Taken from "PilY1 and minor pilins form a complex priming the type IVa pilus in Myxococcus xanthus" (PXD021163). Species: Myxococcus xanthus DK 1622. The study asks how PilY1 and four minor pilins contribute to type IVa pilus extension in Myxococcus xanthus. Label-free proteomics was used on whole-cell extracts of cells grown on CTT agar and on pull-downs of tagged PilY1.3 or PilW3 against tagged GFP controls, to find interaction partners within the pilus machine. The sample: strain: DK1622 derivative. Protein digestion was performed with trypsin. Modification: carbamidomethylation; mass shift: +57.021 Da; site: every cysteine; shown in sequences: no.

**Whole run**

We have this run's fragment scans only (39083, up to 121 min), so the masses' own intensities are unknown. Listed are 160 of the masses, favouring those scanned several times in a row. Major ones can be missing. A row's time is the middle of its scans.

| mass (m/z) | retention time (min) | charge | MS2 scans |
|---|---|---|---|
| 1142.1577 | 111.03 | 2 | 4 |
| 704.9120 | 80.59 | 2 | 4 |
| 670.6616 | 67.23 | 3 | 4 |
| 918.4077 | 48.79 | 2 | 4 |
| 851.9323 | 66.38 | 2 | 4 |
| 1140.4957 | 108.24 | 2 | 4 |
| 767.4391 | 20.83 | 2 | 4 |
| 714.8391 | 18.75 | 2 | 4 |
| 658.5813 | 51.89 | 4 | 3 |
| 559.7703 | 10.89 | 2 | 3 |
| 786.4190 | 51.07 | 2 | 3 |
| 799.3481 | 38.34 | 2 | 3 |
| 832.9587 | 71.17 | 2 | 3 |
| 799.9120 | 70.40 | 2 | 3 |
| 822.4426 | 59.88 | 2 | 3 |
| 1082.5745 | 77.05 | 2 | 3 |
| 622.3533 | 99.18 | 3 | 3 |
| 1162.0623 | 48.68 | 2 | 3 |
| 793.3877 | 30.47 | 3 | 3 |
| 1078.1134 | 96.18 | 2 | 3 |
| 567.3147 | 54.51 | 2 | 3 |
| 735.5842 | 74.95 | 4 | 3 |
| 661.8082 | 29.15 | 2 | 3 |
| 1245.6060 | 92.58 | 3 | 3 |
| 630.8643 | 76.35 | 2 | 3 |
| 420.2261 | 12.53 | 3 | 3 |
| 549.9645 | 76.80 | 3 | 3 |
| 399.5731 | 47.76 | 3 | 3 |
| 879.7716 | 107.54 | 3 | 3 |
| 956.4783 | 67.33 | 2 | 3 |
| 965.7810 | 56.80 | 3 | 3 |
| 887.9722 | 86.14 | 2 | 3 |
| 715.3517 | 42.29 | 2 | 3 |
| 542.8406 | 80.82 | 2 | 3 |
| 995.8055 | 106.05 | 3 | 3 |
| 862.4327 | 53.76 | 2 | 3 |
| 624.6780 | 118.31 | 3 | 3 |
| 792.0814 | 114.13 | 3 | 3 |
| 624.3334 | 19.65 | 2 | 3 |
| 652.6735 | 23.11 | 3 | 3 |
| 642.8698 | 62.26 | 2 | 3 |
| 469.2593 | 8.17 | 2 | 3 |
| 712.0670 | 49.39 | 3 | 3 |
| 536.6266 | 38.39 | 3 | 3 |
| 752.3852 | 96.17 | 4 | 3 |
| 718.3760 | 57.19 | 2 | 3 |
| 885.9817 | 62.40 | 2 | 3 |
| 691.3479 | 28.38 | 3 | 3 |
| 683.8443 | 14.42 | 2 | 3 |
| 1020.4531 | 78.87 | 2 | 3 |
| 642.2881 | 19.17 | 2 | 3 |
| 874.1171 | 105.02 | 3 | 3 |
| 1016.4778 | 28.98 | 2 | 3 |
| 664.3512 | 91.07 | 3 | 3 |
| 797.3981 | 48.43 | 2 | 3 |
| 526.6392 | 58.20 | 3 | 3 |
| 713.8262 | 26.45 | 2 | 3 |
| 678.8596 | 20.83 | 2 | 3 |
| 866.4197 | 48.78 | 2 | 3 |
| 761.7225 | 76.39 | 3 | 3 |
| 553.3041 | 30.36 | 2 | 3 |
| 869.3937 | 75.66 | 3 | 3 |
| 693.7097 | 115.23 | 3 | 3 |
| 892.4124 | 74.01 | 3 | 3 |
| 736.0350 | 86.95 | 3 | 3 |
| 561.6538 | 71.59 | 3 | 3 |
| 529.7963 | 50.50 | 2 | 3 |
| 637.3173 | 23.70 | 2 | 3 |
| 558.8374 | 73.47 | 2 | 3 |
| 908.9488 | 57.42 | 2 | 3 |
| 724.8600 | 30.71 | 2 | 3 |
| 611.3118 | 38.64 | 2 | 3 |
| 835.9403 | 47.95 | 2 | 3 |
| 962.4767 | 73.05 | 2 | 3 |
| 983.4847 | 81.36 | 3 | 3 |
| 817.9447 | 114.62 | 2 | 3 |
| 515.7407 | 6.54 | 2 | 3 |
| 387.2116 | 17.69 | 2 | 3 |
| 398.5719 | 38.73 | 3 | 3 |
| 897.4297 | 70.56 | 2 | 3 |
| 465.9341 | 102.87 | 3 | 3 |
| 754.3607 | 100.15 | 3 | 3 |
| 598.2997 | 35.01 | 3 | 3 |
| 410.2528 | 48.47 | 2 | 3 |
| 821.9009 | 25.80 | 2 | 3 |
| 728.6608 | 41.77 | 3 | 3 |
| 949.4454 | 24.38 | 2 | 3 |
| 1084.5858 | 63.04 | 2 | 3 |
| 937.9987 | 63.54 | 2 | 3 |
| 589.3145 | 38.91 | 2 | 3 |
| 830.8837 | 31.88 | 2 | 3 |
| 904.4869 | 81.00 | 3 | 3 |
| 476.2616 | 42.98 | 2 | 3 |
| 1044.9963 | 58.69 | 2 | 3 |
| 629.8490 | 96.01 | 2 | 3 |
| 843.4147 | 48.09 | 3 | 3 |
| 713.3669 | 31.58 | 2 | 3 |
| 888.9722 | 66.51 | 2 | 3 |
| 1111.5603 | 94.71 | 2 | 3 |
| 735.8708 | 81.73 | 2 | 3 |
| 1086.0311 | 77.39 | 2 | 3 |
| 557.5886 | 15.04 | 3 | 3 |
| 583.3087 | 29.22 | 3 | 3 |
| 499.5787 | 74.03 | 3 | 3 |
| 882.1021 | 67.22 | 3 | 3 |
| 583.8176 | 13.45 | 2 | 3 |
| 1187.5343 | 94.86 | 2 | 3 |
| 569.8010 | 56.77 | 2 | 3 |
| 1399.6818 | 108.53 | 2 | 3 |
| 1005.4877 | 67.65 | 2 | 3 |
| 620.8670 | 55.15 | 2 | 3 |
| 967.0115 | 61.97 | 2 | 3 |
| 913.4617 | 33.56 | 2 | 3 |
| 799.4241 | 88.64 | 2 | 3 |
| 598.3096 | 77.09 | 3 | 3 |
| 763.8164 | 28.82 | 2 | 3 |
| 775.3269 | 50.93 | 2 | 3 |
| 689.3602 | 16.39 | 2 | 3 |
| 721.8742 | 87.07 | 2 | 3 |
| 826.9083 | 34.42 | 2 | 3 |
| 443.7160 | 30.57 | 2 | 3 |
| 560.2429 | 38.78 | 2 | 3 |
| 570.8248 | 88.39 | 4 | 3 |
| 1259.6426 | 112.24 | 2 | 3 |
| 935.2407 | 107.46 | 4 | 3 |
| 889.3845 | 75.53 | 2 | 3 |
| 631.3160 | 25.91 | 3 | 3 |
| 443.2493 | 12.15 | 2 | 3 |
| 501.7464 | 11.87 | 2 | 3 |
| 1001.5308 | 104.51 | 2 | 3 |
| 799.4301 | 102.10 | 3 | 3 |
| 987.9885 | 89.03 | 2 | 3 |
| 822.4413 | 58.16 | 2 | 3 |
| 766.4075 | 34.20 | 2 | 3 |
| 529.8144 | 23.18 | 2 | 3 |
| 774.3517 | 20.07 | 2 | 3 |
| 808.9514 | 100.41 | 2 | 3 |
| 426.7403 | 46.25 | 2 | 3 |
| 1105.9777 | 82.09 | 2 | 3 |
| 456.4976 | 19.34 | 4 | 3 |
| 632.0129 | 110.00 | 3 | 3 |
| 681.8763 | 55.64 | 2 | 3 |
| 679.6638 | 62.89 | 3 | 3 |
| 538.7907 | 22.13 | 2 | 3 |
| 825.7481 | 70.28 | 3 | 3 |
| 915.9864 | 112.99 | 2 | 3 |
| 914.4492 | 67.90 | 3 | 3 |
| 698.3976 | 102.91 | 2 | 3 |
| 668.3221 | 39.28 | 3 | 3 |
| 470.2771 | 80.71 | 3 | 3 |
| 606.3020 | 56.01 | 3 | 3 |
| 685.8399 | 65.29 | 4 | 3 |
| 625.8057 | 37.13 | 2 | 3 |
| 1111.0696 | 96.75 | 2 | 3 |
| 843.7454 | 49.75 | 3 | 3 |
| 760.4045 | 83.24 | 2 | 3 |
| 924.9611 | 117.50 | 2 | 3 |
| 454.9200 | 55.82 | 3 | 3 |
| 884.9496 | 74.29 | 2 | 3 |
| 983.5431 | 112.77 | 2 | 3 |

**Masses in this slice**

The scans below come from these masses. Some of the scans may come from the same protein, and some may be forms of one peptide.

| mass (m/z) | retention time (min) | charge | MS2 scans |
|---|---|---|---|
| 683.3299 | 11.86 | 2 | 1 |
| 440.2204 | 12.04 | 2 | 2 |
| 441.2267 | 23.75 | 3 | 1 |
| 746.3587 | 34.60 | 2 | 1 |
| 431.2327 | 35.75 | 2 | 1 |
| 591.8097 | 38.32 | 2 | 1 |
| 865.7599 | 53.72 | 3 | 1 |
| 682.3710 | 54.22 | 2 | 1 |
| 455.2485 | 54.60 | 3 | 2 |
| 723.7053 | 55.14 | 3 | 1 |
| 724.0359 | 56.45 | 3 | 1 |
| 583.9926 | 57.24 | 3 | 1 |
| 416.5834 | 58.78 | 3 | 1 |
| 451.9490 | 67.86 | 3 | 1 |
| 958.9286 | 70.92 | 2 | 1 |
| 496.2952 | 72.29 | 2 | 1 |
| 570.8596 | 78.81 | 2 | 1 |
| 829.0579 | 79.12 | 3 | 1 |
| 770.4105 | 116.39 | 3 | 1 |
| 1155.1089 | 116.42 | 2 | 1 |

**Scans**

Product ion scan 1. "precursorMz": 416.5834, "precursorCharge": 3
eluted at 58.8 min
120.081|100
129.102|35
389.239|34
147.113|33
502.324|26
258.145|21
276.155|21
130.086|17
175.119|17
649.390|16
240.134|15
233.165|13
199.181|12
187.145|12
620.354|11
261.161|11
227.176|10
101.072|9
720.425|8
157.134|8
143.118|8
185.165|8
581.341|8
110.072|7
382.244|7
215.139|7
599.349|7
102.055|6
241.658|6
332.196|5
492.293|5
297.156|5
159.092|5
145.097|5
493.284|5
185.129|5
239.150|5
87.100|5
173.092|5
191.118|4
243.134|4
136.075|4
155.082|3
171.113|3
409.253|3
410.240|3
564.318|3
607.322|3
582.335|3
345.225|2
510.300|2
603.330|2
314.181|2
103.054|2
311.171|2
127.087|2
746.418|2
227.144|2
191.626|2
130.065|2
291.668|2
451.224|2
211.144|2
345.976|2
Peptide matches:
* QKGITAFLLEK	99%
Ion assignments:
120.081|100 "b2-H2O(2+)"
129.102|35 "y1-H2O"
389.239|34 "y3"
147.113|33 "y1"
502.324|26 "y4"
258.145|21 "y2-H2O"
276.155|21 "y2"
130.086|17 "y1-NH3"
175.119|17 "unknown"
649.390|16 "y5"
240.134|15 "b2-NH3"
233.165|13 "int. FL-CO"
199.181|12 "int. LL-CO"
187.145|12 "int. IT-CO"
620.354|11 "unknown"
261.161|11 "int. FL"
227.176|10 "int. LL"
101.072|9 "a1"
720.425|8 "y6"
157.134|8 "unknown"
143.118|8 "int. GI-CO"
185.165|8 "unknown"
581.341|8 "b6-H2O"
110.072|7 "unknown"
382.244|7 "unknown"
215.139|7 "int. IT"
599.349|7 "b6"
102.055|6 "immonium E"
241.658|6 "unknown"
332.196|5 "int. AFL"
492.293|5 "unknown"
297.156|5 "b3-NH3"
159.092|5 "unknown"
145.097|5 "int. TA-CO"
493.284|5 "unknown"
185.129|5 "unknown"
239.150|5 "b2-H2O"
87.100|5 "unknown"
173.092|5 "int. TA"
191.118|4 "unknown"
243.134|4 "int. LE"
136.075|4 "unknown"
155.082|3 "int. TA-H2O"
171.113|3 "int. GI"
409.253|3 "b4-H2O"
410.240|3 "b4-NH3"
564.318|3 "unknown"
607.322|3 "unknown"
582.335|3 "unknown"
345.225|2 "unknown"
510.300|2 "b5-H2O"
603.330|2 "unknown"
314.181|2 "b3"
103.054|2 "unknown"
311.171|2 "unknown"
127.087|2 "unknown"
746.418|2 "b7"
227.144|2 "unknown"
191.626|2 "unknown"
130.065|2 "unknown"
291.668|2 "b6-NH3(2+)"
451.224|2 "unknown"
211.144|2 "unknown"
345.976|2 "unknown"

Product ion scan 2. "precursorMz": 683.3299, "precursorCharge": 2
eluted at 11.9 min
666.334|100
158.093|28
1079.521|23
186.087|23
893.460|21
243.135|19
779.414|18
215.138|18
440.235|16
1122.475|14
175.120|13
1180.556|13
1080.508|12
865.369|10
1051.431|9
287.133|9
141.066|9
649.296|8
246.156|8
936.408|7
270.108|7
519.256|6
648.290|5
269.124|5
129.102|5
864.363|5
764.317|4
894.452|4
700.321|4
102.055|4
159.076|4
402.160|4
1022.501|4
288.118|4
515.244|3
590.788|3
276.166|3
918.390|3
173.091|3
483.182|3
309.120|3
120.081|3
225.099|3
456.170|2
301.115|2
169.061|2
Peptide matches:
* NATGENLPEGHAR	99%
Ion assignments:
666.334|100 "y6"
158.093|28 "a2"
1079.521|23 "y10"
186.087|23 "b2"
893.460|21 "y8"
243.135|19 "unknown"
779.414|18 "y7"
215.138|18 "unknown"
440.235|16 "y4"
1122.475|14 "unknown"
175.120|13 "y1"
1180.556|13 "unknown"
1080.508|12 "unknown"
865.369|10 "unknown"
1051.431|9 "unknown"
287.133|9 "b3"
141.066|9 "int. TG-H2O"
649.296|8 "unknown"
246.156|8 "y2"
936.408|7 "unknown"
270.108|7 "b3-NH3"
519.256|6 "unknown"
648.290|5 "unknown"
269.124|5 "b3-H2O"
129.102|5 "unknown"
864.363|5 "unknown"
764.317|4 "unknown"
894.452|4 "unknown"
700.321|4 "b7"
102.055|4 "immonium E"
159.076|4 "int. TG"
402.160|4 "int. TGEN"
1022.501|4 "y9"
288.118|4 "int. TGE"
515.244|3 "unknown"
590.788|3 "y11(2+)"
276.166|3 "unknown"
918.390|3 "unknown"
173.091|3 "int. AT"
483.182|3 "unknown"
309.120|3 "unknown"
120.081|3 "unknown"
225.099|3 "unknown"
456.170|2 "b5-NH3"
301.115|2 "int. GEN"
169.061|2 "b2-NH3"

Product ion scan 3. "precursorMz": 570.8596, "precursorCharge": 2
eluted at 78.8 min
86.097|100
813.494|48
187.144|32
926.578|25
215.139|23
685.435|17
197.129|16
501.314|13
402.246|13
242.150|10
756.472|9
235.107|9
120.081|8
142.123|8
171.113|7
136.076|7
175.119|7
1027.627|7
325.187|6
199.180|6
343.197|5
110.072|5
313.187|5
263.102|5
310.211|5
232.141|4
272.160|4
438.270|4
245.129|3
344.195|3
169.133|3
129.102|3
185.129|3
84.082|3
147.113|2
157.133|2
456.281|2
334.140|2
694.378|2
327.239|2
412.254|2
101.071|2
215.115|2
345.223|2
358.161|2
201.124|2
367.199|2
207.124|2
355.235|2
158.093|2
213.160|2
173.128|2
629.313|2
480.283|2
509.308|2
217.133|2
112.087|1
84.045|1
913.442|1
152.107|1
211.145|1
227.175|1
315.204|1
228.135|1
Peptide matches:
* ITIGALAVGLGR	99%
Ion assignments:
86.097|100 "immonium L/I"
813.494|48 "y9"
187.144|32 "a2"
926.578|25 "y10"
215.139|23 "b2"
685.435|17 "y7"
197.129|16 "b2-H2O"
501.314|13 "y5"
402.246|13 "y4"
242.150|10 "int. IGA"
756.472|9 "y8"
235.107|9 "unknown"
120.081|8 "unknown"
142.123|8 "unknown"
171.113|7 "int. IG"
136.076|7 "unknown"
175.119|7 "y1"
1027.627|7 "y11"
325.187|6 "unknown"
199.180|6 "unknown"
343.197|5 "int. TIGA"
110.072|5 "unknown"
313.187|5 "int. GALA"
263.102|5 "unknown"
310.211|5 "b3-H2O"
232.141|4 "y2"
272.160|4 "int. TIG"
438.270|4 "b5-H2O"
245.129|3 "unknown"
344.195|3 "unknown"
169.133|3 "unknown"
129.102|3 "unknown"
185.129|3 "int. AL"
84.082|3 "unknown"
147.113|2 "unknown"
157.133|2 "int. AL-CO"
456.281|2 "b5"
334.140|2 "unknown"
694.378|2 "unknown"
327.239|2 "unknown"
412.254|2 "unknown"
101.071|2 "unknown"
215.115|2 "y2-NH3"
345.223|2 "y3"
358.161|2 "unknown"
201.124|2 "unknown"
367.199|2 "unknown"
207.124|2 "unknown"
355.235|2 "int. IGAL"
158.093|2 "y1-NH3"
213.160|2 "unknown"
173.128|2 "unknown"
629.313|2 "unknown"
480.283|2 "unknown"
509.308|2 "unknown"
217.133|2 "unknown"
112.087|1 "immonium R-NH3"
84.045|1 "unknown"
913.442|1 "unknown"
152.107|1 "unknown"
211.145|1 "unknown"
227.175|1 "unknown"
315.204|1 "unknown"
228.135|1 "int. AVG"

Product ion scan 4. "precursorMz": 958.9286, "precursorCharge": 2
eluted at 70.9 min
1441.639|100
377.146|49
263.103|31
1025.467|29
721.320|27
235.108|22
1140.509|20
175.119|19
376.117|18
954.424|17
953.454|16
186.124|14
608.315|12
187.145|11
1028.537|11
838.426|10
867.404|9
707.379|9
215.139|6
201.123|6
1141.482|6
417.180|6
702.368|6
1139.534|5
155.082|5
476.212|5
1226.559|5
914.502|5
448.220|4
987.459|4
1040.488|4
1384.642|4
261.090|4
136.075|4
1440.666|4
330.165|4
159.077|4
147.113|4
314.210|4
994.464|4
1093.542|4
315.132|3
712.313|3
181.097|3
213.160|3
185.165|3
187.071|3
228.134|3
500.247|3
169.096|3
Peptide matches: unassigned

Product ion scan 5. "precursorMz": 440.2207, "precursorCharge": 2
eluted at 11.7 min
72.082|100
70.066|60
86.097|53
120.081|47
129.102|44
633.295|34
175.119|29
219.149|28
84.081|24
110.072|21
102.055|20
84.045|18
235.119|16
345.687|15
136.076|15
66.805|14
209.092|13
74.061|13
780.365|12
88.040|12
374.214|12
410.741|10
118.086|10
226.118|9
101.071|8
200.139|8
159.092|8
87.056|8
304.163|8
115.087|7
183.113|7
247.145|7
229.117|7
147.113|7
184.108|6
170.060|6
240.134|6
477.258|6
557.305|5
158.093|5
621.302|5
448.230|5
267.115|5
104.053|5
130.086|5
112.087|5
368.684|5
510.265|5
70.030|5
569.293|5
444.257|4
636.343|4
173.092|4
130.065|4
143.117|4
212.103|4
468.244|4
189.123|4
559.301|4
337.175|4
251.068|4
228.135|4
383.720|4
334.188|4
Peptide matches:
* VFGSDAQR	99%
Ion assignments:
72.082|100 "immonium V"
70.066|60 "unknown"
86.097|53 "unknown"
120.081|47 "immonium F"
129.102|44 "unknown"
633.295|34 "y6"
175.119|29 "y1"
219.149|28 "a2"
84.081|24 "unknown"
110.072|21 "unknown"
102.055|20 "unknown"
84.045|18 "immonium Q-NH3"
235.119|16 "unknown"
345.687|15 "unknown"
136.076|15 "unknown"
66.805|14 "unknown"
209.092|13 "unknown"
74.061|13 "unknown"
780.365|12 "y7"
88.040|12 "immonium D"
374.214|12 "y3"
410.741|10 "unknown"
118.086|10 "unknown"
226.118|9 "unknown"
101.071|8 "immonium Q"
200.139|8 "unknown"
159.092|8 "unknown"
87.056|8 "unknown"
304.163|8 "b3"
115.087|7 "unknown"
183.113|7 "unknown"
247.145|7 "b2"
229.117|7 "unknown"
147.113|7 "unknown"
184.108|6 "unknown"
170.060|6 "unknown"
240.134|6 "unknown"
477.258|6 "unknown"
557.305|5 "unknown"
158.093|5 "y1-NH3"
621.302|5 "unknown"
448.230|5 "unknown"
267.115|5 "unknown"
104.053|5 "unknown"
130.086|5 "unknown"
112.087|5 "immonium R-NH3"
368.684|5 "unknown"
510.265|5 "unknown"
70.030|5 "unknown"
569.293|5 "unknown"
444.257|4 "unknown"
636.343|4 "unknown"
173.092|4 "unknown"
130.065|4 "unknown"
143.117|4 "unknown"
212.103|4 "unknown"
468.244|4 "unknown"
189.123|4 "unknown"
559.301|4 "unknown"
337.175|4 "unknown"
251.068|4 "unknown"
228.135|4 "unknown"
383.720|4 "unknown"
334.188|4 "unknown"

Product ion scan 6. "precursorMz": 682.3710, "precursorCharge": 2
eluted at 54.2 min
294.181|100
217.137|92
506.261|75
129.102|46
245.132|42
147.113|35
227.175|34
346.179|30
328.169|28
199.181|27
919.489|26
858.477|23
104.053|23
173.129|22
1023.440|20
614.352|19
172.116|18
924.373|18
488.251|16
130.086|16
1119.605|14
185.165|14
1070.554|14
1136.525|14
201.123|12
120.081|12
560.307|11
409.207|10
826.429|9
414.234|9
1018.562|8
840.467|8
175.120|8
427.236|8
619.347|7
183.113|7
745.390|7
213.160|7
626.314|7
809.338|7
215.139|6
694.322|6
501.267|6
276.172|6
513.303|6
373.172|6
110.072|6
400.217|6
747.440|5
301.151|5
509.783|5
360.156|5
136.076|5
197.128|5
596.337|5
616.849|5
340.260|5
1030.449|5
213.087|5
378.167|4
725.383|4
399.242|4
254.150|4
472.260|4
Peptide matches: unknown
A peptide near this m/z would explain some peaks: ILIVDDSEMTAR, charge 2, m/z 681.85; its peaks: y1 175.12, b2 227.18, b3 340.26, y6 694.32, y8 924.37, y9 1023.44, y10 1136.53

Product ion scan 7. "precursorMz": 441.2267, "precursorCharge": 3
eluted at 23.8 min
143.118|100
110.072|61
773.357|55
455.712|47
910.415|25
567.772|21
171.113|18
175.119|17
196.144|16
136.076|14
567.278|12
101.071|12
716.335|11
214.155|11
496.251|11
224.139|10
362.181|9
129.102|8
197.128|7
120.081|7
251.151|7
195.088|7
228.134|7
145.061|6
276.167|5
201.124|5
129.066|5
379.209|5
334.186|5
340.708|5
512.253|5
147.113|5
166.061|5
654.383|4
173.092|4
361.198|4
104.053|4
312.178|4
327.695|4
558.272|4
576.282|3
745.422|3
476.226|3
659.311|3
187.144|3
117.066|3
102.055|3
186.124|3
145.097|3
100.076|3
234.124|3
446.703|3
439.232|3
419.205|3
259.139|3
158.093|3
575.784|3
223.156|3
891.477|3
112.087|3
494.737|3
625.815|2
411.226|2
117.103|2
Peptide matches:
* AVQIHGGYGYTR	99%
Ion assignments:
143.118|100 "a2"
110.072|61 "immonium H"
773.357|55 "y7"
455.712|47 "y8(2+)"
910.415|25 "y8"
567.772|21 "y10-NH3(2+)"
171.113|18 "b2"
175.119|17 "y1"
196.144|16 "unknown"
136.076|14 "immonium Y"
567.278|12 "y10-H2O(2+)"
101.071|12 "immonium Q"
716.335|11 "y6"
214.155|11 "unknown"
496.251|11 "y4"
224.139|10 "unknown"
362.181|9 "unknown"
129.102|8 "unknown"
197.128|7 "unknown"
120.081|7 "unknown"
251.151|7 "int. IH"
195.088|7 "int. HG"
228.134|7 "int. VQ"
145.061|6 "unknown"
276.167|5 "y2"
201.124|5 "unknown"
129.066|5 "unknown"
379.209|5 "int. QIH"
334.186|5 "unknown"
340.708|5 "unknown"
512.253|5 "y9(2+)"
147.113|5 "unknown"
166.061|5 "unknown"
654.383|4 "unknown"
173.092|4 "unknown"
361.198|4 "unknown"
104.053|4 "unknown"
312.178|4 "unknown"
327.695|4 "unknown"
558.272|4 "unknown"
576.282|3 "y10(2+)"
745.422|3 "unknown"
476.226|3 "unknown"
659.311|3 "y5"
187.144|3 "unknown"
117.066|3 "unknown"
102.055|3 "unknown"
186.124|3 "unknown"
145.097|3 "unknown"
100.076|3 "unknown"
234.124|3 "unknown"
446.703|3 "y8-H2O(2+)"
439.232|3 "y3"
419.205|3 "unknown"
259.139|3 "y2-NH3"
158.093|3 "y1-NH3"
575.784|3 "unknown"
223.156|3 "int. IH-CO"
891.477|3 "unknown"
112.087|3 "immonium R-NH3"
494.737|3 "unknown"
625.815|2 "y11(2+)"
411.226|2 "unknown"
117.103|2 "unknown"

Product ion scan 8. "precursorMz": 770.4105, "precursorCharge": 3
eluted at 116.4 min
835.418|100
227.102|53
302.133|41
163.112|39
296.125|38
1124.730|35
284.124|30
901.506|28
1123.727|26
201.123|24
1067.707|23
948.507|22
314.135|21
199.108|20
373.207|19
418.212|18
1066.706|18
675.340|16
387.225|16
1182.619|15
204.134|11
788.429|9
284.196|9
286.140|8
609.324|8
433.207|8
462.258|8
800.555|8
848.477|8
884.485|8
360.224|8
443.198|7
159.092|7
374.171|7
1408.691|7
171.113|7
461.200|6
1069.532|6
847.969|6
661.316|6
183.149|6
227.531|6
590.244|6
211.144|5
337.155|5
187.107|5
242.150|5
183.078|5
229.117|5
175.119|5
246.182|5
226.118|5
Peptide matches:
* LGVQNYLLPESFLPEFSEVK	99%
Ion assignments:
835.418|100 "y7"
227.102|53 "unknown"
302.133|41 "unknown"
163.112|39 "unknown"
296.125|38 "int. PES-H2O"
1124.730|35 "unknown"
284.124|30 "unknown"
901.506|28 "b8"
1123.727|26 "unknown"
201.123|24 "unknown"
1067.707|23 "unknown"
948.507|22 "y8"
314.135|21 "int. PES"
199.108|20 "unknown"
373.207|19 "unknown"
418.212|18 "y7(2+)"
1066.706|18 "unknown"
675.340|16 "b6"
387.225|16 "unknown"
1182.619|15 "y10"
204.134|11 "unknown"
788.429|9 "b7"
284.196|9 "unknown"
286.140|8 "unknown"
609.324|8 "y5"
433.207|8 "unknown"
462.258|8 "y4"
800.555|8 "unknown"
848.477|8 "unknown"
884.485|8 "b8-NH3"
360.224|8 "unknown"
443.198|7 "unknown"
159.092|7 "unknown"
374.171|7 "int. PEF"
1408.691|7 "y12"
171.113|7 "b2"
461.200|6 "int. PESF"
1069.532|6 "unknown"
847.969|6 "unknown"
661.316|6 "unknown"
183.149|6 "unknown"
227.531|6 "unknown"
590.244|6 "int. PEFSE"
211.144|5 "unknown"
337.155|5 "unknown"
187.107|5 "unknown"
242.150|5 "unknown"
183.078|5 "unknown"
229.117|5 "unknown"
175.119|5 "unknown"
246.182|5 "y2"
226.118|5 "unknown"

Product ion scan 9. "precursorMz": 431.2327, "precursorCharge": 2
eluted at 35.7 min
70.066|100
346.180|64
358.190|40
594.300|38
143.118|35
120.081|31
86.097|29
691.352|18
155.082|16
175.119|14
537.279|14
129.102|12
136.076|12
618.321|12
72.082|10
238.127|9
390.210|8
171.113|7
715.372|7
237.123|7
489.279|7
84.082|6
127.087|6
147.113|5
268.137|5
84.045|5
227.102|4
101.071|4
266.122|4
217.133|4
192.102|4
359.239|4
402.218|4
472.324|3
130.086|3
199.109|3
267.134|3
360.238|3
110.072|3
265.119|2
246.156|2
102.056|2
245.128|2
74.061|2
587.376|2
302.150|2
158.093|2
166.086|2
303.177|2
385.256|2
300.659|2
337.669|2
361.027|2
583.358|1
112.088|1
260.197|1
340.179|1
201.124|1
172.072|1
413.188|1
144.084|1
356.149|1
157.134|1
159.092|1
Peptide matches:
* GLPGFSQR	99%
Ion assignments:
70.066|100 "immonium P"
346.180|64 "y6(2+)"
358.190|40 "unknown"
594.300|38 "y5"
143.118|35 "a2"
120.081|31 "immonium F"
86.097|29 "immonium L/I"
691.352|18 "y6"
155.082|16 "int. PG"
175.119|14 "y1"
537.279|14 "y4"
129.102|12 "unknown"
136.076|12 "unknown"
618.321|12 "unknown"
72.082|10 "unknown"
238.127|9 "unknown"
390.210|8 "y3"
171.113|7 "b2"
715.372|7 "unknown"
237.123|7 "unknown"
489.279|7 "unknown"
84.082|6 "unknown"
127.087|6 "int. PG-CO"
147.113|5 "unknown"
268.137|5 "unknown"
84.045|5 "immonium Q-NH3"
227.102|4 "unknown"
101.071|4 "immonium Q"
266.122|4 "unknown"
217.133|4 "unknown"
192.102|4 "unknown"
359.239|4 "unknown"
402.218|4 "unknown"
472.324|3 "unknown"
130.086|3 "unknown"
199.109|3 "unknown"
267.134|3 "unknown"
360.238|3 "unknown"
110.072|3 "unknown"
265.119|2 "unknown"
246.156|2 "unknown"
102.056|2 "unknown"
245.128|2 "unknown"
74.061|2 "unknown"
587.376|2 "unknown"
302.150|2 "int. PGF"
158.093|2 "y1-NH3"
166.086|2 "unknown"
303.177|2 "y2"
385.256|2 "unknown"
300.659|2 "unknown"
337.669|2 "y6-NH3(2+)"
361.027|2 "unknown"
583.358|1 "unknown"
112.088|1 "immonium R-NH3"
260.197|1 "unknown"
340.179|1 "unknown"
201.124|1 "unknown"
172.072|1 "unknown"
413.188|1 "unknown"
144.084|1 "unknown"
356.149|1 "unknown"
157.134|1 "unknown"
159.092|1 "unknown"

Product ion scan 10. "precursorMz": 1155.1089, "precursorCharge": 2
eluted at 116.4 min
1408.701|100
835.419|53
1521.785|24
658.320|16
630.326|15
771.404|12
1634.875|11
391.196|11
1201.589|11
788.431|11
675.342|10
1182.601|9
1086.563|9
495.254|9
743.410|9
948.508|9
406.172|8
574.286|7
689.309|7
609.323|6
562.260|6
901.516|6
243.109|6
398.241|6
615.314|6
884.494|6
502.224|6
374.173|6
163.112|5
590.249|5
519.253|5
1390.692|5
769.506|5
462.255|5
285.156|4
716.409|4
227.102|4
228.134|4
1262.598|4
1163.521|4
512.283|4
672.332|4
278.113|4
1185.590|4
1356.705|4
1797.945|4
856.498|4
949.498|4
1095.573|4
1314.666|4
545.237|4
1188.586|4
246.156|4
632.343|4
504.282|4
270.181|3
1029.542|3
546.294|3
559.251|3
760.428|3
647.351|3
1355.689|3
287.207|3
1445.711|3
The same neutral mass as scan 8, in a different charge state and at about the same time. The peaks in common include that scan's b7, b8, y4, y5, y7, y8, y10 and y12.
Peptide matches:
* LGVQNYLLPESFLPEFSEVK	99%
Ion assignments:
1408.701|100 "y12"
835.419|53 "y7"
1521.785|24 "y13"
658.320|16 "b6-NH3"
630.326|15 "unknown"
771.404|12 "b7-NH3"
1634.875|11 "y14"
391.196|11 "int. NYL"
1201.589|11 "unknown"
788.431|11 "b7"
675.342|10 "b6"
1182.601|9 "y10"
1086.563|9 "unknown"
495.254|9 "b5-NH3"
743.410|9 "unknown"
948.508|9 "y8"
406.172|8 "int. QNY"
574.286|7 "int. PESFL"
689.309|7 "int. PEFSEV"
609.323|6 "y5"
562.260|6 "unknown"
901.516|6 "b8"
243.109|6 "int. QN"
398.241|6 "b4"
615.314|6 "unknown"
884.494|6 "b8-NH3"
502.224|6 "unknown"
374.173|6 "int. PEF"
163.112|5 "unknown"
590.249|5 "int. PEFSE"
519.253|5 "int. QNYL"
1390.692|5 "y12-H2O"
769.506|5 "unknown"
462.255|5 "y4"
285.156|4 "int. GVQ"
716.409|4 "unknown"
227.102|4 "int. PE"
228.134|4 "int. VQ"
1262.598|4 "unknown"
1163.521|4 "unknown"
512.283|4 "b5"
672.332|4 "unknown"
278.113|4 "int. NY"
1185.590|4 "unknown"
1356.705|4 "unknown"
1797.945|4 "y15"
856.498|4 "unknown"
949.498|4 "unknown"
1095.573|4 "y9"
1314.666|4 "unknown"
545.237|4 "unknown"
1188.586|4 "unknown"
246.156|4 "unknown"
632.343|4 "unknown"
504.282|4 "int. NYLL"
270.181|3 "b3"
1029.542|3 "unknown"
546.294|3 "unknown"
559.251|3 "unknown"
760.428|3 "unknown"
647.351|3 "a6"
1355.689|3 "unknown"
287.207|3 "unknown"
1445.711|3 "unknown"

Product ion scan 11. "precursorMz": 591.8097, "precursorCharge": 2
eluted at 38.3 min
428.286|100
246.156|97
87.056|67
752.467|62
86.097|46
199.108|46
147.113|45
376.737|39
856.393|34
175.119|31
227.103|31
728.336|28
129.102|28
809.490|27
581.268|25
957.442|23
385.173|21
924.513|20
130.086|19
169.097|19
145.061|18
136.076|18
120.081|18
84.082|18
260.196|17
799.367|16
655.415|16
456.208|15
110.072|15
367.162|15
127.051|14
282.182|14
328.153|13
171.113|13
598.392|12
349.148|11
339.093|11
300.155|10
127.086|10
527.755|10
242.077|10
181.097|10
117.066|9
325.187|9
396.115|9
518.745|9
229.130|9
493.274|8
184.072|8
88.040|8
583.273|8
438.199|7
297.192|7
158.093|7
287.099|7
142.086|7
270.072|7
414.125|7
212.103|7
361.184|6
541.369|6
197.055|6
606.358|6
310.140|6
Peptide matches: not identified

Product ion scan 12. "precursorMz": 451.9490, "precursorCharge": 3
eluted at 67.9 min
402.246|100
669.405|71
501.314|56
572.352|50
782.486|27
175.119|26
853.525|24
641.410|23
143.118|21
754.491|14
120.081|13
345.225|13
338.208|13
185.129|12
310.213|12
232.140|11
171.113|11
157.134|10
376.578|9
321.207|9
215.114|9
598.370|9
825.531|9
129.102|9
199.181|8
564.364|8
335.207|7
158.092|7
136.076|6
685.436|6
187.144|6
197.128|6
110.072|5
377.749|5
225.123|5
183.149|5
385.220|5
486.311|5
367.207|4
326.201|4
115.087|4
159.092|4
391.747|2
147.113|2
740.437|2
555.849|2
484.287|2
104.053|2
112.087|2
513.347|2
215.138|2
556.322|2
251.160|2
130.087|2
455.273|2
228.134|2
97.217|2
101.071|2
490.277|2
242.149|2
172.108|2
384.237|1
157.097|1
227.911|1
Against scan 3, the neutral mass is about 213.12 Da heavier. Recurring here: that scan's y1, y2, y3, y4, y5 and y7. Shifted by that mass: that scan's b5 to 669.41 (b7 here).
Peptide matches:
* GRITIGALAVGLGR	99%
Ion assignments:
402.246|100 "y4"
669.405|71 "b7"
501.314|56 "y5"
572.352|50 "y6"
782.486|27 "b8"
175.119|26 "y1"
853.525|24 "b9"
641.410|23 "a7"
143.118|21 "int. IG-CO"
754.491|14 "a8"
120.081|13 "unknown"
345.225|13 "y3"
338.208|13 "unknown"
185.129|12 "int. AL"
310.213|12 "unknown"
232.140|11 "y2"
171.113|11 "int. IG"
157.134|10 "int. AL-CO"
376.578|9 "unknown"
321.207|9 "unknown"
215.114|9 "y2-NH3"
598.370|9 "b6"
825.531|9 "a9"
129.102|9 "int. VG-CO"
199.181|8 "unknown"
564.364|8 "unknown"
335.207|7 "b7(2+)"
158.092|7 "y1-NH3"
136.076|6 "unknown"
685.436|6 "y7"
187.144|6 "int. IT-CO"
197.128|6 "int. IT-H2O"
110.072|5 "unknown"
377.749|5 "unknown"
225.123|5 "unknown"
183.149|5 "unknown"
385.220|5 "y4-NH3"
486.311|5 "unknown"
367.207|4 "unknown"
326.201|4 "b7-H2O(2+)"
115.087|4 "unknown"
159.092|4 "unknown"
391.747|2 "b8(2+)"
147.113|2 "unknown"
740.437|2 "unknown"
555.849|2 "unknown"
484.287|2 "y5-NH3"
104.053|2 "unknown"
112.087|2 "immonium R-NH3"
513.347|2 "unknown"
215.138|2 "int. IT"
556.322|2 "unknown"
251.160|2 "y5(2+)"
130.087|2 "unknown"
455.273|2 "unknown"
228.134|2 "int. AVG"
97.217|2 "unknown"
101.071|2 "unknown"
490.277|2 "unknown"
242.149|2 "int. IGA"
172.108|2 "unknown"
384.237|1 "y4-H2O"
157.097|1 "int. VG"
227.911|1 "unknown"

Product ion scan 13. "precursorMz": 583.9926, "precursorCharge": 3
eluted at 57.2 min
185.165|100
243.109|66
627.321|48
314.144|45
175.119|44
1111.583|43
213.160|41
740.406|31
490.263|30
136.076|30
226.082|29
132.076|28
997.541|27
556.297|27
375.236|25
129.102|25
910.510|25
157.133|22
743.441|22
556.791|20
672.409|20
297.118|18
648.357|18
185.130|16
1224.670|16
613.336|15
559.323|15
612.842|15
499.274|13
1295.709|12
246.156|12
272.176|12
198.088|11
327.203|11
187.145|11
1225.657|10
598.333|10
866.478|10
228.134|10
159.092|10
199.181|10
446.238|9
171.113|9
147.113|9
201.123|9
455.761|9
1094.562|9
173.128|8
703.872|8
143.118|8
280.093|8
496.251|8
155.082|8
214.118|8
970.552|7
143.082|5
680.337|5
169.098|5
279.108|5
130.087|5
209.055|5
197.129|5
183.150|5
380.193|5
Peptide matches:
* LVNQAINSGLLHDSLR	99%
Ion assignments:
185.165|100 "a2"
243.109|66 "int. NQ"
627.321|48 "y5"
314.144|45 "int. NQA"
175.119|44 "y1"
1111.583|43 "y10"
213.160|41 "b2"
740.406|31 "y6"
490.263|30 "y4"
136.076|30 "unknown"
226.082|29 "unknown"
132.076|28 "unknown"
997.541|27 "y9"
556.297|27 "y10(2+)"
375.236|25 "y3"
129.102|25 "unknown"
910.510|25 "y8"
157.133|22 "int. AI-CO"
743.441|22 "unknown"
556.791|20 "unknown"
672.409|20 "unknown"
297.118|18 "unknown"
648.357|18 "y12(2+)"
185.130|16 "int. AI"
1224.670|16 "y11"
613.336|15 "unknown"
559.323|15 "unknown"
612.842|15 "y11(2+)"
499.274|13 "y9(2+)"
1295.709|12 "y12"
246.156|12 "unknown"
272.176|12 "unknown"
198.088|11 "unknown"
327.203|11 "b3"
187.145|11 "unknown"
1225.657|10 "unknown"
598.333|10 "unknown"
866.478|10 "unknown"
228.134|10 "int. IN"
159.092|10 "unknown"
199.181|10 "unknown"
446.238|9 "unknown"
171.113|9 "int. GL"
147.113|9 "unknown"
201.123|9 "int. SL"
455.761|9 "y8(2+)"
1094.562|9 "y10-NH3"
173.128|8 "int. SL-CO"
703.872|8 "y13-NH3(2+)"
143.118|8 "int. GL-CO"
280.093|8 "unknown"
496.251|8 "unknown"
155.082|8 "unknown"
214.118|8 "int. VN"
970.552|7 "unknown"
143.082|5 "unknown"
680.337|5 "unknown"
169.098|5 "unknown"
279.108|5 "unknown"
130.087|5 "unknown"
209.055|5 "unknown"
197.129|5 "unknown"
183.150|5 "unknown"
380.193|5 "unknown"

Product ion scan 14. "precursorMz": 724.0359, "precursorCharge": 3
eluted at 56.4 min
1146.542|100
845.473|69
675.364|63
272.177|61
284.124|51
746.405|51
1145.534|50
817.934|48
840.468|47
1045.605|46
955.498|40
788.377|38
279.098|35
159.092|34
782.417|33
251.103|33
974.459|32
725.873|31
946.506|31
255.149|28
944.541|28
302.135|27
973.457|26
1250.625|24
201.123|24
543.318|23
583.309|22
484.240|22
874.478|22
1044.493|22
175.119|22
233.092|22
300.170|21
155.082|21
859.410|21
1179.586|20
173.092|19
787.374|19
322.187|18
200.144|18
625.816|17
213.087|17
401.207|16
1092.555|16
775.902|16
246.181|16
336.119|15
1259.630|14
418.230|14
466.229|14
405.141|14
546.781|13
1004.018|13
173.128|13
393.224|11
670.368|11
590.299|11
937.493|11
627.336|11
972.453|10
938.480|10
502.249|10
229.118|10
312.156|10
Peptide matches:
* YDGSLALTVASHN[+0.9840]GLGTSHLR	99%
Ion assignments:
1146.542|100 "unknown"
845.473|69 "unknown"
675.364|63 "unknown"
272.177|61 "unknown"
284.124|51 "unknown"
746.405|51 "unknown"
1145.534|50 "unknown"
817.934|48 "y16(2+)"
840.468|47 "y8"
1045.605|46 "unknown"
955.498|40 "y9"
788.377|38 "unknown"
279.098|35 "b2"
159.092|34 "unknown"
782.417|33 "y15(2+)"
251.103|33 "a2"
974.459|32 "unknown"
725.873|31 "y14(2+)"
946.506|31 "y19(2+)"
255.149|28 "unknown"
944.541|28 "unknown"
302.135|27 "unknown"
973.457|26 "unknown"
1250.625|24 "y12"
201.123|24 "unknown"
543.318|23 "unknown"
583.309|22 "unknown"
484.240|22 "unknown"
874.478|22 "y17(2+)"
1044.493|22 "unknown"
175.119|22 "y1"
233.092|22 "unknown"
300.170|21 "unknown"
155.082|21 "unknown"
859.410|21 "unknown"
1179.586|20 "y11"
173.092|19 "unknown"
787.374|19 "unknown"
322.187|18 "unknown"
200.144|18 "unknown"
625.816|17 "y12(2+)"
213.087|17 "unknown"
401.207|16 "unknown"
1092.555|16 "y10"
775.902|16 "unknown"
246.181|16 "unknown"
336.119|15 "b3"
1259.630|14 "unknown"
418.230|14 "unknown"
466.229|14 "unknown"
405.141|14 "b4-H2O"
546.781|13 "y10(2+)"
1004.018|13 "y20(2+)"
173.128|13 "unknown"
393.224|11 "unknown"
670.368|11 "y6"
590.299|11 "y11(2+)"
937.493|11 "y9-H2O"
627.336|11 "unknown"
972.453|10 "unknown"
938.480|10 "unknown"
502.249|10 "unknown"
229.118|10 "unknown"
312.156|10 "unknown"

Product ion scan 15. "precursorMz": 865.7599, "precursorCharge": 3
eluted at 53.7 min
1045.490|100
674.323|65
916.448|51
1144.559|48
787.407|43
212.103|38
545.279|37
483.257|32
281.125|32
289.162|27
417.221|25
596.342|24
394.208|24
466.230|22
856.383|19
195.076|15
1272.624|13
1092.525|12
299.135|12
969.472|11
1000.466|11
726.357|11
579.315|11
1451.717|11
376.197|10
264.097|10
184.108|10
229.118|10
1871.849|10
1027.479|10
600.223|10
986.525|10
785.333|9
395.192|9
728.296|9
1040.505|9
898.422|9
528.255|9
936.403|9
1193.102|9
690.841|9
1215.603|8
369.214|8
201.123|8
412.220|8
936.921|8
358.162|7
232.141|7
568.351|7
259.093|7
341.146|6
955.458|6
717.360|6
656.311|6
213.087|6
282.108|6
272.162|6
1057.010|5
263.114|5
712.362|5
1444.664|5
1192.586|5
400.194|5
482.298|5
Peptide matches:
* NPSLAIKPDQSGDGAVEEIEQQGGR	99%
Ion assignments:
1045.490|100 "y9"
674.323|65 "y6"
916.448|51 "y8"
1144.559|48 "y10"
787.407|43 "y7"
212.103|38 "b2"
545.279|37 "y5"
483.257|32 "b5"
281.125|32 "b3-H2O"
289.162|27 "y3"
417.221|25 "y4"
596.342|24 "b6"
394.208|24 "y7(2+)"
466.230|22 "b5-NH3"
856.383|19 "unknown"
195.076|15 "b2-NH3"
1272.624|13 "y12"
1092.525|12 "y21(2+)"
299.135|12 "b3"
969.472|11 "unknown"
1000.466|11 "y19(2+)"
726.357|11 "b15(2+)"
579.315|11 "b6-NH3"
1451.717|11 "b15"
376.197|10 "unknown"
264.097|10 "unknown"
184.108|10 "a2"
229.118|10 "int. VE"
1871.849|10 "y18"
1027.479|10 "y9-H2O"
600.223|10 "int. PDQSGD"
986.525|10 "unknown"
785.333|9 "unknown"
395.192|9 "b4-NH3"
728.296|9 "unknown"
1040.505|9 "unknown"
898.422|9 "unknown"
528.255|9 "y5-NH3"
936.403|9 "unknown"
1193.102|9 "unknown"
690.841|9 "b14(2+)"
1215.603|8 "y11"
369.214|8 "int. PSLA"
201.123|8 "int. SL"
412.220|8 "b4"
936.921|8 "unknown"
358.162|7 "int. VEE"
232.141|7 "y2"
568.351|7 "unknown"
259.093|7 "int. EE"
341.146|6 "int. PDQ"
955.458|6 "unknown"
717.360|6 "b15-H2O(2+)"
656.311|6 "y6-H2O"
213.087|6 "int. PD"
282.108|6 "b3-NH3"
272.162|6 "int. SLA"
1057.010|5 "y20(2+)"
263.114|5 "unknown"
712.362|5 "unknown"
1444.664|5 "y14"
1192.586|5 "y23(2+)"
400.194|5 "y4-NH3"
482.298|5 "int. PSLAI"

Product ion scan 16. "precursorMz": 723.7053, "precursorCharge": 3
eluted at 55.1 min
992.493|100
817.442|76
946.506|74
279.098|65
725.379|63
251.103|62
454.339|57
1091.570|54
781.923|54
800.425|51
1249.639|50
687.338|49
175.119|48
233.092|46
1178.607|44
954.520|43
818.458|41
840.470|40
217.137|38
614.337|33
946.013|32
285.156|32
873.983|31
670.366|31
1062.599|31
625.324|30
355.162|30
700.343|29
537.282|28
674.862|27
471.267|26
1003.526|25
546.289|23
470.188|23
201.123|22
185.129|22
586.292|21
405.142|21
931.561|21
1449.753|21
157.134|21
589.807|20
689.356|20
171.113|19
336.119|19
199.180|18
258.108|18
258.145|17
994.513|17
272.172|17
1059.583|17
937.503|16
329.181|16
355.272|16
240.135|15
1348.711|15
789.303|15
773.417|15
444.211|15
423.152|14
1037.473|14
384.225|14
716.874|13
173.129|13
Against scan 14, the neutral mass is about 0.99 Da lighter. The peaks in common include scan 14's b2, b3, y1, y6 and y8. Moved by the same mass, divided by the ion's charge: scan 14's y9 to 954.52, y10 to 1091.57, y10(2+) to 546.29, y11 to 1178.61, y11(2+) to 589.81.
Peptide matches:
* YDGSLALTVASHNGLGTSHLR	99%
Ion assignments:
992.493|100 "unknown"
817.442|76 "y16(2+)"
946.506|74 "unknown"
279.098|65 "b2"
725.379|63 "y14(2+)"
251.103|62 "a2"
454.339|57 "unknown"
1091.570|54 "y10"
781.923|54 "y15(2+)"
800.425|51 "unknown"
1249.639|50 "y12"
687.338|49 "unknown"
175.119|48 "y1"
233.092|46 "unknown"
1178.607|44 "y11"
954.520|43 "y9"
818.458|41 "unknown"
840.470|40 "y8"
217.137|38 "unknown"
614.337|33 "unknown"
946.013|32 "y19(2+)"
285.156|32 "int. NGL"
873.983|31 "y17(2+)"
670.366|31 "y6"
1062.599|31 "unknown"
625.324|30 "y12(2+)"
355.162|30 "unknown"
700.343|29 "unknown"
537.282|28 "y10-H2O(2+)"
674.862|27 "y13(2+)"
471.267|26 "unknown"
1003.526|25 "y20(2+)"
546.289|23 "y10(2+)"
470.188|23 "unknown"
201.123|22 "int. SL"
185.129|22 "int. LA"
586.292|21 "unknown"
405.142|21 "b4-H2O"
931.561|21 "unknown"
1449.753|21 "y14"
157.134|21 "int. LA-CO"
589.807|20 "y11(2+)"
689.356|20 "unknown"
171.113|19 "int. VA"
336.119|19 "b3"
199.180|18 "unknown"
258.108|18 "unknown"
258.145|17 "int. GSL"
994.513|17 "y20-H2O(2+)"
272.172|17 "unknown"
1059.583|17 "unknown"
937.503|16 "unknown"
329.181|16 "int. GSLA"
355.272|16 "unknown"
240.135|15 "int. GSL-H2O"
1348.711|15 "y13"
789.303|15 "unknown"
773.417|15 "y15-NH3(2+)"
444.211|15 "unknown"
423.152|14 "b4"
1037.473|14 "unknown"
384.225|14 "unknown"
716.874|13 "y14-NH3(2+)"
173.129|13 "int. SL-CO"

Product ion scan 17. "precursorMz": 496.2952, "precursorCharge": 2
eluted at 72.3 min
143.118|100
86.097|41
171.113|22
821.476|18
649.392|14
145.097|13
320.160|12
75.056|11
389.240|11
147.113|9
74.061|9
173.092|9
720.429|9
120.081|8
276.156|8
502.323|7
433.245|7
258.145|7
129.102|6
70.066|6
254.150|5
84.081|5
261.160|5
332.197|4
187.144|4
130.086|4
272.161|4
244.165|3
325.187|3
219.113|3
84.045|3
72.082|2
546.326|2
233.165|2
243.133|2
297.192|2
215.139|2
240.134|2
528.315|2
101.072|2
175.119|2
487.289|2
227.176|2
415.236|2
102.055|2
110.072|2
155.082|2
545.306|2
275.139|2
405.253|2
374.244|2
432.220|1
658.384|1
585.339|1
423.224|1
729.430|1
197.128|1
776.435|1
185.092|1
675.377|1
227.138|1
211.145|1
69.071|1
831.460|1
Compared with scan 1, the neutral mass is about 256.15 Da lighter. Recurring here: scan 1's y1, y2, y3, y4, y5 and y6.
Peptide matches:
* GITAFLLEK	99%
Ion assignments:
143.118|100 "a2"
86.097|41 "immonium L/I"
171.113|22 "b2"
821.476|18 "y7"
649.392|14 "y5"
145.097|13 "int. TA-CO"
320.160|12 "int. TAF"
75.056|11 "unknown"
389.240|11 "y3"
147.113|9 "y1"
74.061|9 "immonium T"
173.092|9 "int. TA"
720.429|9 "y6"
120.081|8 "immonium F"
276.156|8 "y2"
502.323|7 "y4"
433.245|7 "int. ITAF"
258.145|7 "y2-H2O"
129.102|6 "y1-H2O"
70.066|6 "unknown"
254.150|5 "b3-H2O"
84.081|5 "immonium K-NH3"
261.160|5 "int. FL"
332.197|4 "int. AFL"
187.144|4 "int. IT-CO"
130.086|4 "y1-NH3"
272.161|4 "b3"
244.165|3 "a3"
325.187|3 "b4-H2O"
219.113|3 "int. AF"
84.045|3 "immonium E-H2O"
72.082|2 "unknown"
546.326|2 "unknown"
233.165|2 "int. FL-CO"
243.133|2 "int. LE"
297.192|2 "unknown"
215.139|2 "int. IT"
240.134|2 "unknown"
528.315|2 "unknown"
101.072|2 "unknown"
175.119|2 "unknown"
487.289|2 "precursor-H2O(2+)"
227.176|2 "int. LL"
415.236|2 "unknown"
102.055|2 "immonium E"
110.072|2 "unknown"
155.082|2 "int. TA-H2O"
545.306|2 "unknown"
275.139|2 "unknown"
405.253|2 "unknown"
374.244|2 "int. FLL"
432.220|1 "unknown"
658.384|1 "unknown"
585.339|1 "b6-H2O"
423.224|1 "unknown"
729.430|1 "unknown"
197.128|1 "int. IT-H2O"
776.435|1 "unknown"
185.092|1 "unknown"
675.377|1 "unknown"
227.138|1 "unknown"
211.145|1 "unknown"
69.071|1 "unknown"
831.460|1 "unknown"

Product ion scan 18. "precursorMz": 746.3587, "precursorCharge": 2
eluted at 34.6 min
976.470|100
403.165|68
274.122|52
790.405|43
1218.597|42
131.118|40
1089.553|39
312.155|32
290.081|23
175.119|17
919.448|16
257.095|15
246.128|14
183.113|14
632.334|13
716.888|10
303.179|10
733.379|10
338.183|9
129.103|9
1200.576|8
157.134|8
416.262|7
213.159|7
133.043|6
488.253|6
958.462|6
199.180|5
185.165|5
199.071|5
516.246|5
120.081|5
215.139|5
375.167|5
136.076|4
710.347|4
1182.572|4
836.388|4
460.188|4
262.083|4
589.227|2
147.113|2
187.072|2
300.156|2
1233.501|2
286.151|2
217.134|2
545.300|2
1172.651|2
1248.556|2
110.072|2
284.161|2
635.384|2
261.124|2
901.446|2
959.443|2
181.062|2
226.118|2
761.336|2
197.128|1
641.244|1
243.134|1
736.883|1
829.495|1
Peptide matches:
* LCEIGEGTSEIQR	99%
Ion assignments:
976.470|100 "y9"
403.165|68 "b3"
274.122|52 "b2"
790.405|43 "y7"
1218.597|42 "y11"
131.118|40 "unknown"
1089.553|39 "y10"
312.155|32 "unknown"
290.081|23 "int. CE"
175.119|17 "y1"
919.448|16 "y8"
257.095|15 "unknown"
246.128|14 "a2"
183.113|14 "unknown"
632.334|13 "y5"
716.888|10 "unknown"
303.179|10 "y2"
733.379|10 "y6"
338.183|9 "unknown"
129.103|9 "unknown"
1200.576|8 "y11-H2O"
157.134|8 "unknown"
416.262|7 "y3"
213.159|7 "unknown"
133.043|6 "immonium C(cam)"
488.253|6 "a4"
958.462|6 "y9-H2O"
199.180|5 "unknown"
185.165|5 "unknown"
199.071|5 "unknown"
516.246|5 "b4"
120.081|5 "unknown"
215.139|5 "int. EI-CO"
375.167|5 "a3"
136.076|4 "unknown"
710.347|4 "unknown"
1182.572|4 "unknown"
836.388|4 "unknown"
460.188|4 "int. CEIG"
262.083|4 "unknown"
589.227|2 "unknown"
147.113|2 "unknown"
187.072|2 "int. GE"
300.156|2 "int. EIG"
1233.501|2 "unknown"
286.151|2 "y2-NH3"
217.134|2 "unknown"
545.300|2 "y4"
1172.651|2 "unknown"
1248.556|2 "unknown"
110.072|2 "unknown"
284.161|2 "unknown"
635.384|2 "unknown"
261.124|2 "unknown"
901.446|2 "y8-H2O"
959.443|2 "y9-NH3"
181.062|2 "unknown"
226.118|2 "unknown"
761.336|2 "unknown"
197.128|1 "unknown"
641.244|1 "unknown"
243.134|1 "int. EI"
736.883|1 "unknown"
829.495|1 "unknown"

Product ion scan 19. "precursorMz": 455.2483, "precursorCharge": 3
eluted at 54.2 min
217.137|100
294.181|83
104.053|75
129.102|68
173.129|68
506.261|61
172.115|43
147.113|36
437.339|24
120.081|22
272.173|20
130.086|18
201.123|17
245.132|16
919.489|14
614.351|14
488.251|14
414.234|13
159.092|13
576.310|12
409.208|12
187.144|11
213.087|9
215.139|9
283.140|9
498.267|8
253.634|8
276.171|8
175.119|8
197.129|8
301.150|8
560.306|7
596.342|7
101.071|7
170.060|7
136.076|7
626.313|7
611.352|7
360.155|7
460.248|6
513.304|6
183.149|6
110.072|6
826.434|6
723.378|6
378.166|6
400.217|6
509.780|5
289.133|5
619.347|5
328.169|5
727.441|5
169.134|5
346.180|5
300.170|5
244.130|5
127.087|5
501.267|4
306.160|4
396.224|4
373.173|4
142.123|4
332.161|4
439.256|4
Peptide matches: not identified

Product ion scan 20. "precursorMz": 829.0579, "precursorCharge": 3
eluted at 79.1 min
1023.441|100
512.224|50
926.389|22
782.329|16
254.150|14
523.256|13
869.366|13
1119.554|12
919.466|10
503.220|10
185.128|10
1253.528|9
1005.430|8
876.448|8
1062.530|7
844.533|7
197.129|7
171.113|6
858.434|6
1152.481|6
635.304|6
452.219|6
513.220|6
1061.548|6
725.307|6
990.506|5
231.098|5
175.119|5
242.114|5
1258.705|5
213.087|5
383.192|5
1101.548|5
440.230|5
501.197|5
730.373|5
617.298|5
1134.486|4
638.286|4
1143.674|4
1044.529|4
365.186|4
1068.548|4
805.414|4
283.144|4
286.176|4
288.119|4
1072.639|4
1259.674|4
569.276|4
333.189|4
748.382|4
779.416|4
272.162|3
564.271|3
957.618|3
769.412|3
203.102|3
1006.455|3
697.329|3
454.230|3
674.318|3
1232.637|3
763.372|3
Peptide matches:
* LATGEYLGAWGLTEPGSGSDASSMK	99%
Ion assignments:
1023.441|100 "y11"
512.224|50 "y11(2+)"
926.389|22 "y10"
782.329|16 "y8"
254.150|14 "int. GLT-H2O"
523.256|13 "y5"
869.366|13 "y9"
1119.554|12 "b11"
919.466|10 "unknown"
503.220|10 "y11-H2O(2+)"
185.128|10 "b2"
1253.528|9 "y13"
1005.430|8 "y11-H2O"
876.448|8 "b9"
1062.530|7 "b10"
844.533|7 "unknown"
197.129|7 "unknown"
171.113|6 "int. LG"
858.434|6 "b9-H2O"
1152.481|6 "y12"
635.304|6 "b6"
452.219|6 "y4"
513.220|6 "unknown"
1061.548|6 "unknown"
725.307|6 "y7"
990.506|5 "unknown"
231.098|5 "int. TE"
175.119|5 "unknown"
242.114|5 "int. PGS"
1258.705|5 "unknown"
213.087|5 "int. TE-H2O"
383.192|5 "unknown"
1101.548|5 "b11-H2O"
440.230|5 "unknown"
501.197|5 "int. PGSGSD"
730.373|5 "b7-H2O"
617.298|5 "b6-H2O"
1134.486|4 "y12-H2O"
638.286|4 "y6"
1143.674|4 "unknown"
1044.529|4 "b10-H2O"
365.186|4 "y3"
1068.548|4 "unknown"
805.414|4 "b8"
283.144|4 "unknown"
286.176|4 "b3"
288.119|4 "int. TGE"
1072.639|4 "unknown"
1259.674|4 "unknown"
569.276|4 "unknown"
333.189|4 "unknown"
748.382|4 "b7"
779.416|4 "unknown"
272.162|3 "int. GLT"
564.271|3 "unknown"
957.618|3 "unknown"
769.412|3 "unknown"
203.102|3 "int. TE-CO"
1006.455|3 "unknown"
697.329|3 "unknown"
454.230|3 "b5-H2O"
674.318|3 "unknown"
1232.637|3 "b12"
763.372|3 "unknown"

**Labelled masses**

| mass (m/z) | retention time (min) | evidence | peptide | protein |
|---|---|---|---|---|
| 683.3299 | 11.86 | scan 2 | NATGENLPEGHAR | Uncharacterized protein (Q1DD65) |
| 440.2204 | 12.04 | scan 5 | VFGSDAQR | acdA |
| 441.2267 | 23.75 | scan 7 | AVQIHGGYGYTR | acdA |
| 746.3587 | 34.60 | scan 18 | LCEIGEGTSEIQR | acdA |
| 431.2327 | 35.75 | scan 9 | GLPGFSQR | acdA |
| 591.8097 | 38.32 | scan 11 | unlabelled | - |
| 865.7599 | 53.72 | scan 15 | NPSLAIKPDQSGDGAVEEIEQQGGR | Uncharacterized protein (Q1DD65) |
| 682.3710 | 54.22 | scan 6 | unlabelled | - |
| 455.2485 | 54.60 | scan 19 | unlabelled | - |
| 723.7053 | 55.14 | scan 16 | YDGSLALTVASHNGLGTSHLR | acdA |
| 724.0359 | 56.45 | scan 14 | YDGSLALTVASHN[+0.9840]GLGTSHLR | acdA |
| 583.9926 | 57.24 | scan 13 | LVNQAINSGLLHDSLR | Uncharacterized protein (Q1DD65) |
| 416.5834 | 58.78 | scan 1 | QKGITAFLLEK | acdA |
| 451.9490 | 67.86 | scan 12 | GRITIGALAVGLGR | acdA |
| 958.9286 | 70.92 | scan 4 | unlabelled | - |
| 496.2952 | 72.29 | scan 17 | GITAFLLEK | acdA |
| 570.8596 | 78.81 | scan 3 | ITIGALAVGLGR | acdA |
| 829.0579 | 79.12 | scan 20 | LATGEYLGAWGLTEPGSGSDASSMK | acdA |
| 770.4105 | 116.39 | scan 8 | LGVQNYLLPESFLPEFSEVK | Uncharacterized protein (Q1DD65) |
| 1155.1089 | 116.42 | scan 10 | LGVQNYLLPESFLPEFSEVK | Uncharacterized protein (Q1DD65) |

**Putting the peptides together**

- Scans 1, 3, 5, 7, 9, 12, 14, 16, 17, 18 and 20: 10 peptides of Cyclohex-1-ene-1-carbonyl-CoA dehydrogenase (acdA, Q1D5Y1). These scans cover residues 79-107, 114-138, 178-196, 242-255, 334-345 and 358-370 of its 381 residues.
- Scans 2, 8, 10, 13 and 15: 4 peptides of Uncharacterized protein (MXAN_1148, Q1DD65). These scans cover residues 171-190, 205-217, 280-295 and 310-334 of its 370 residues.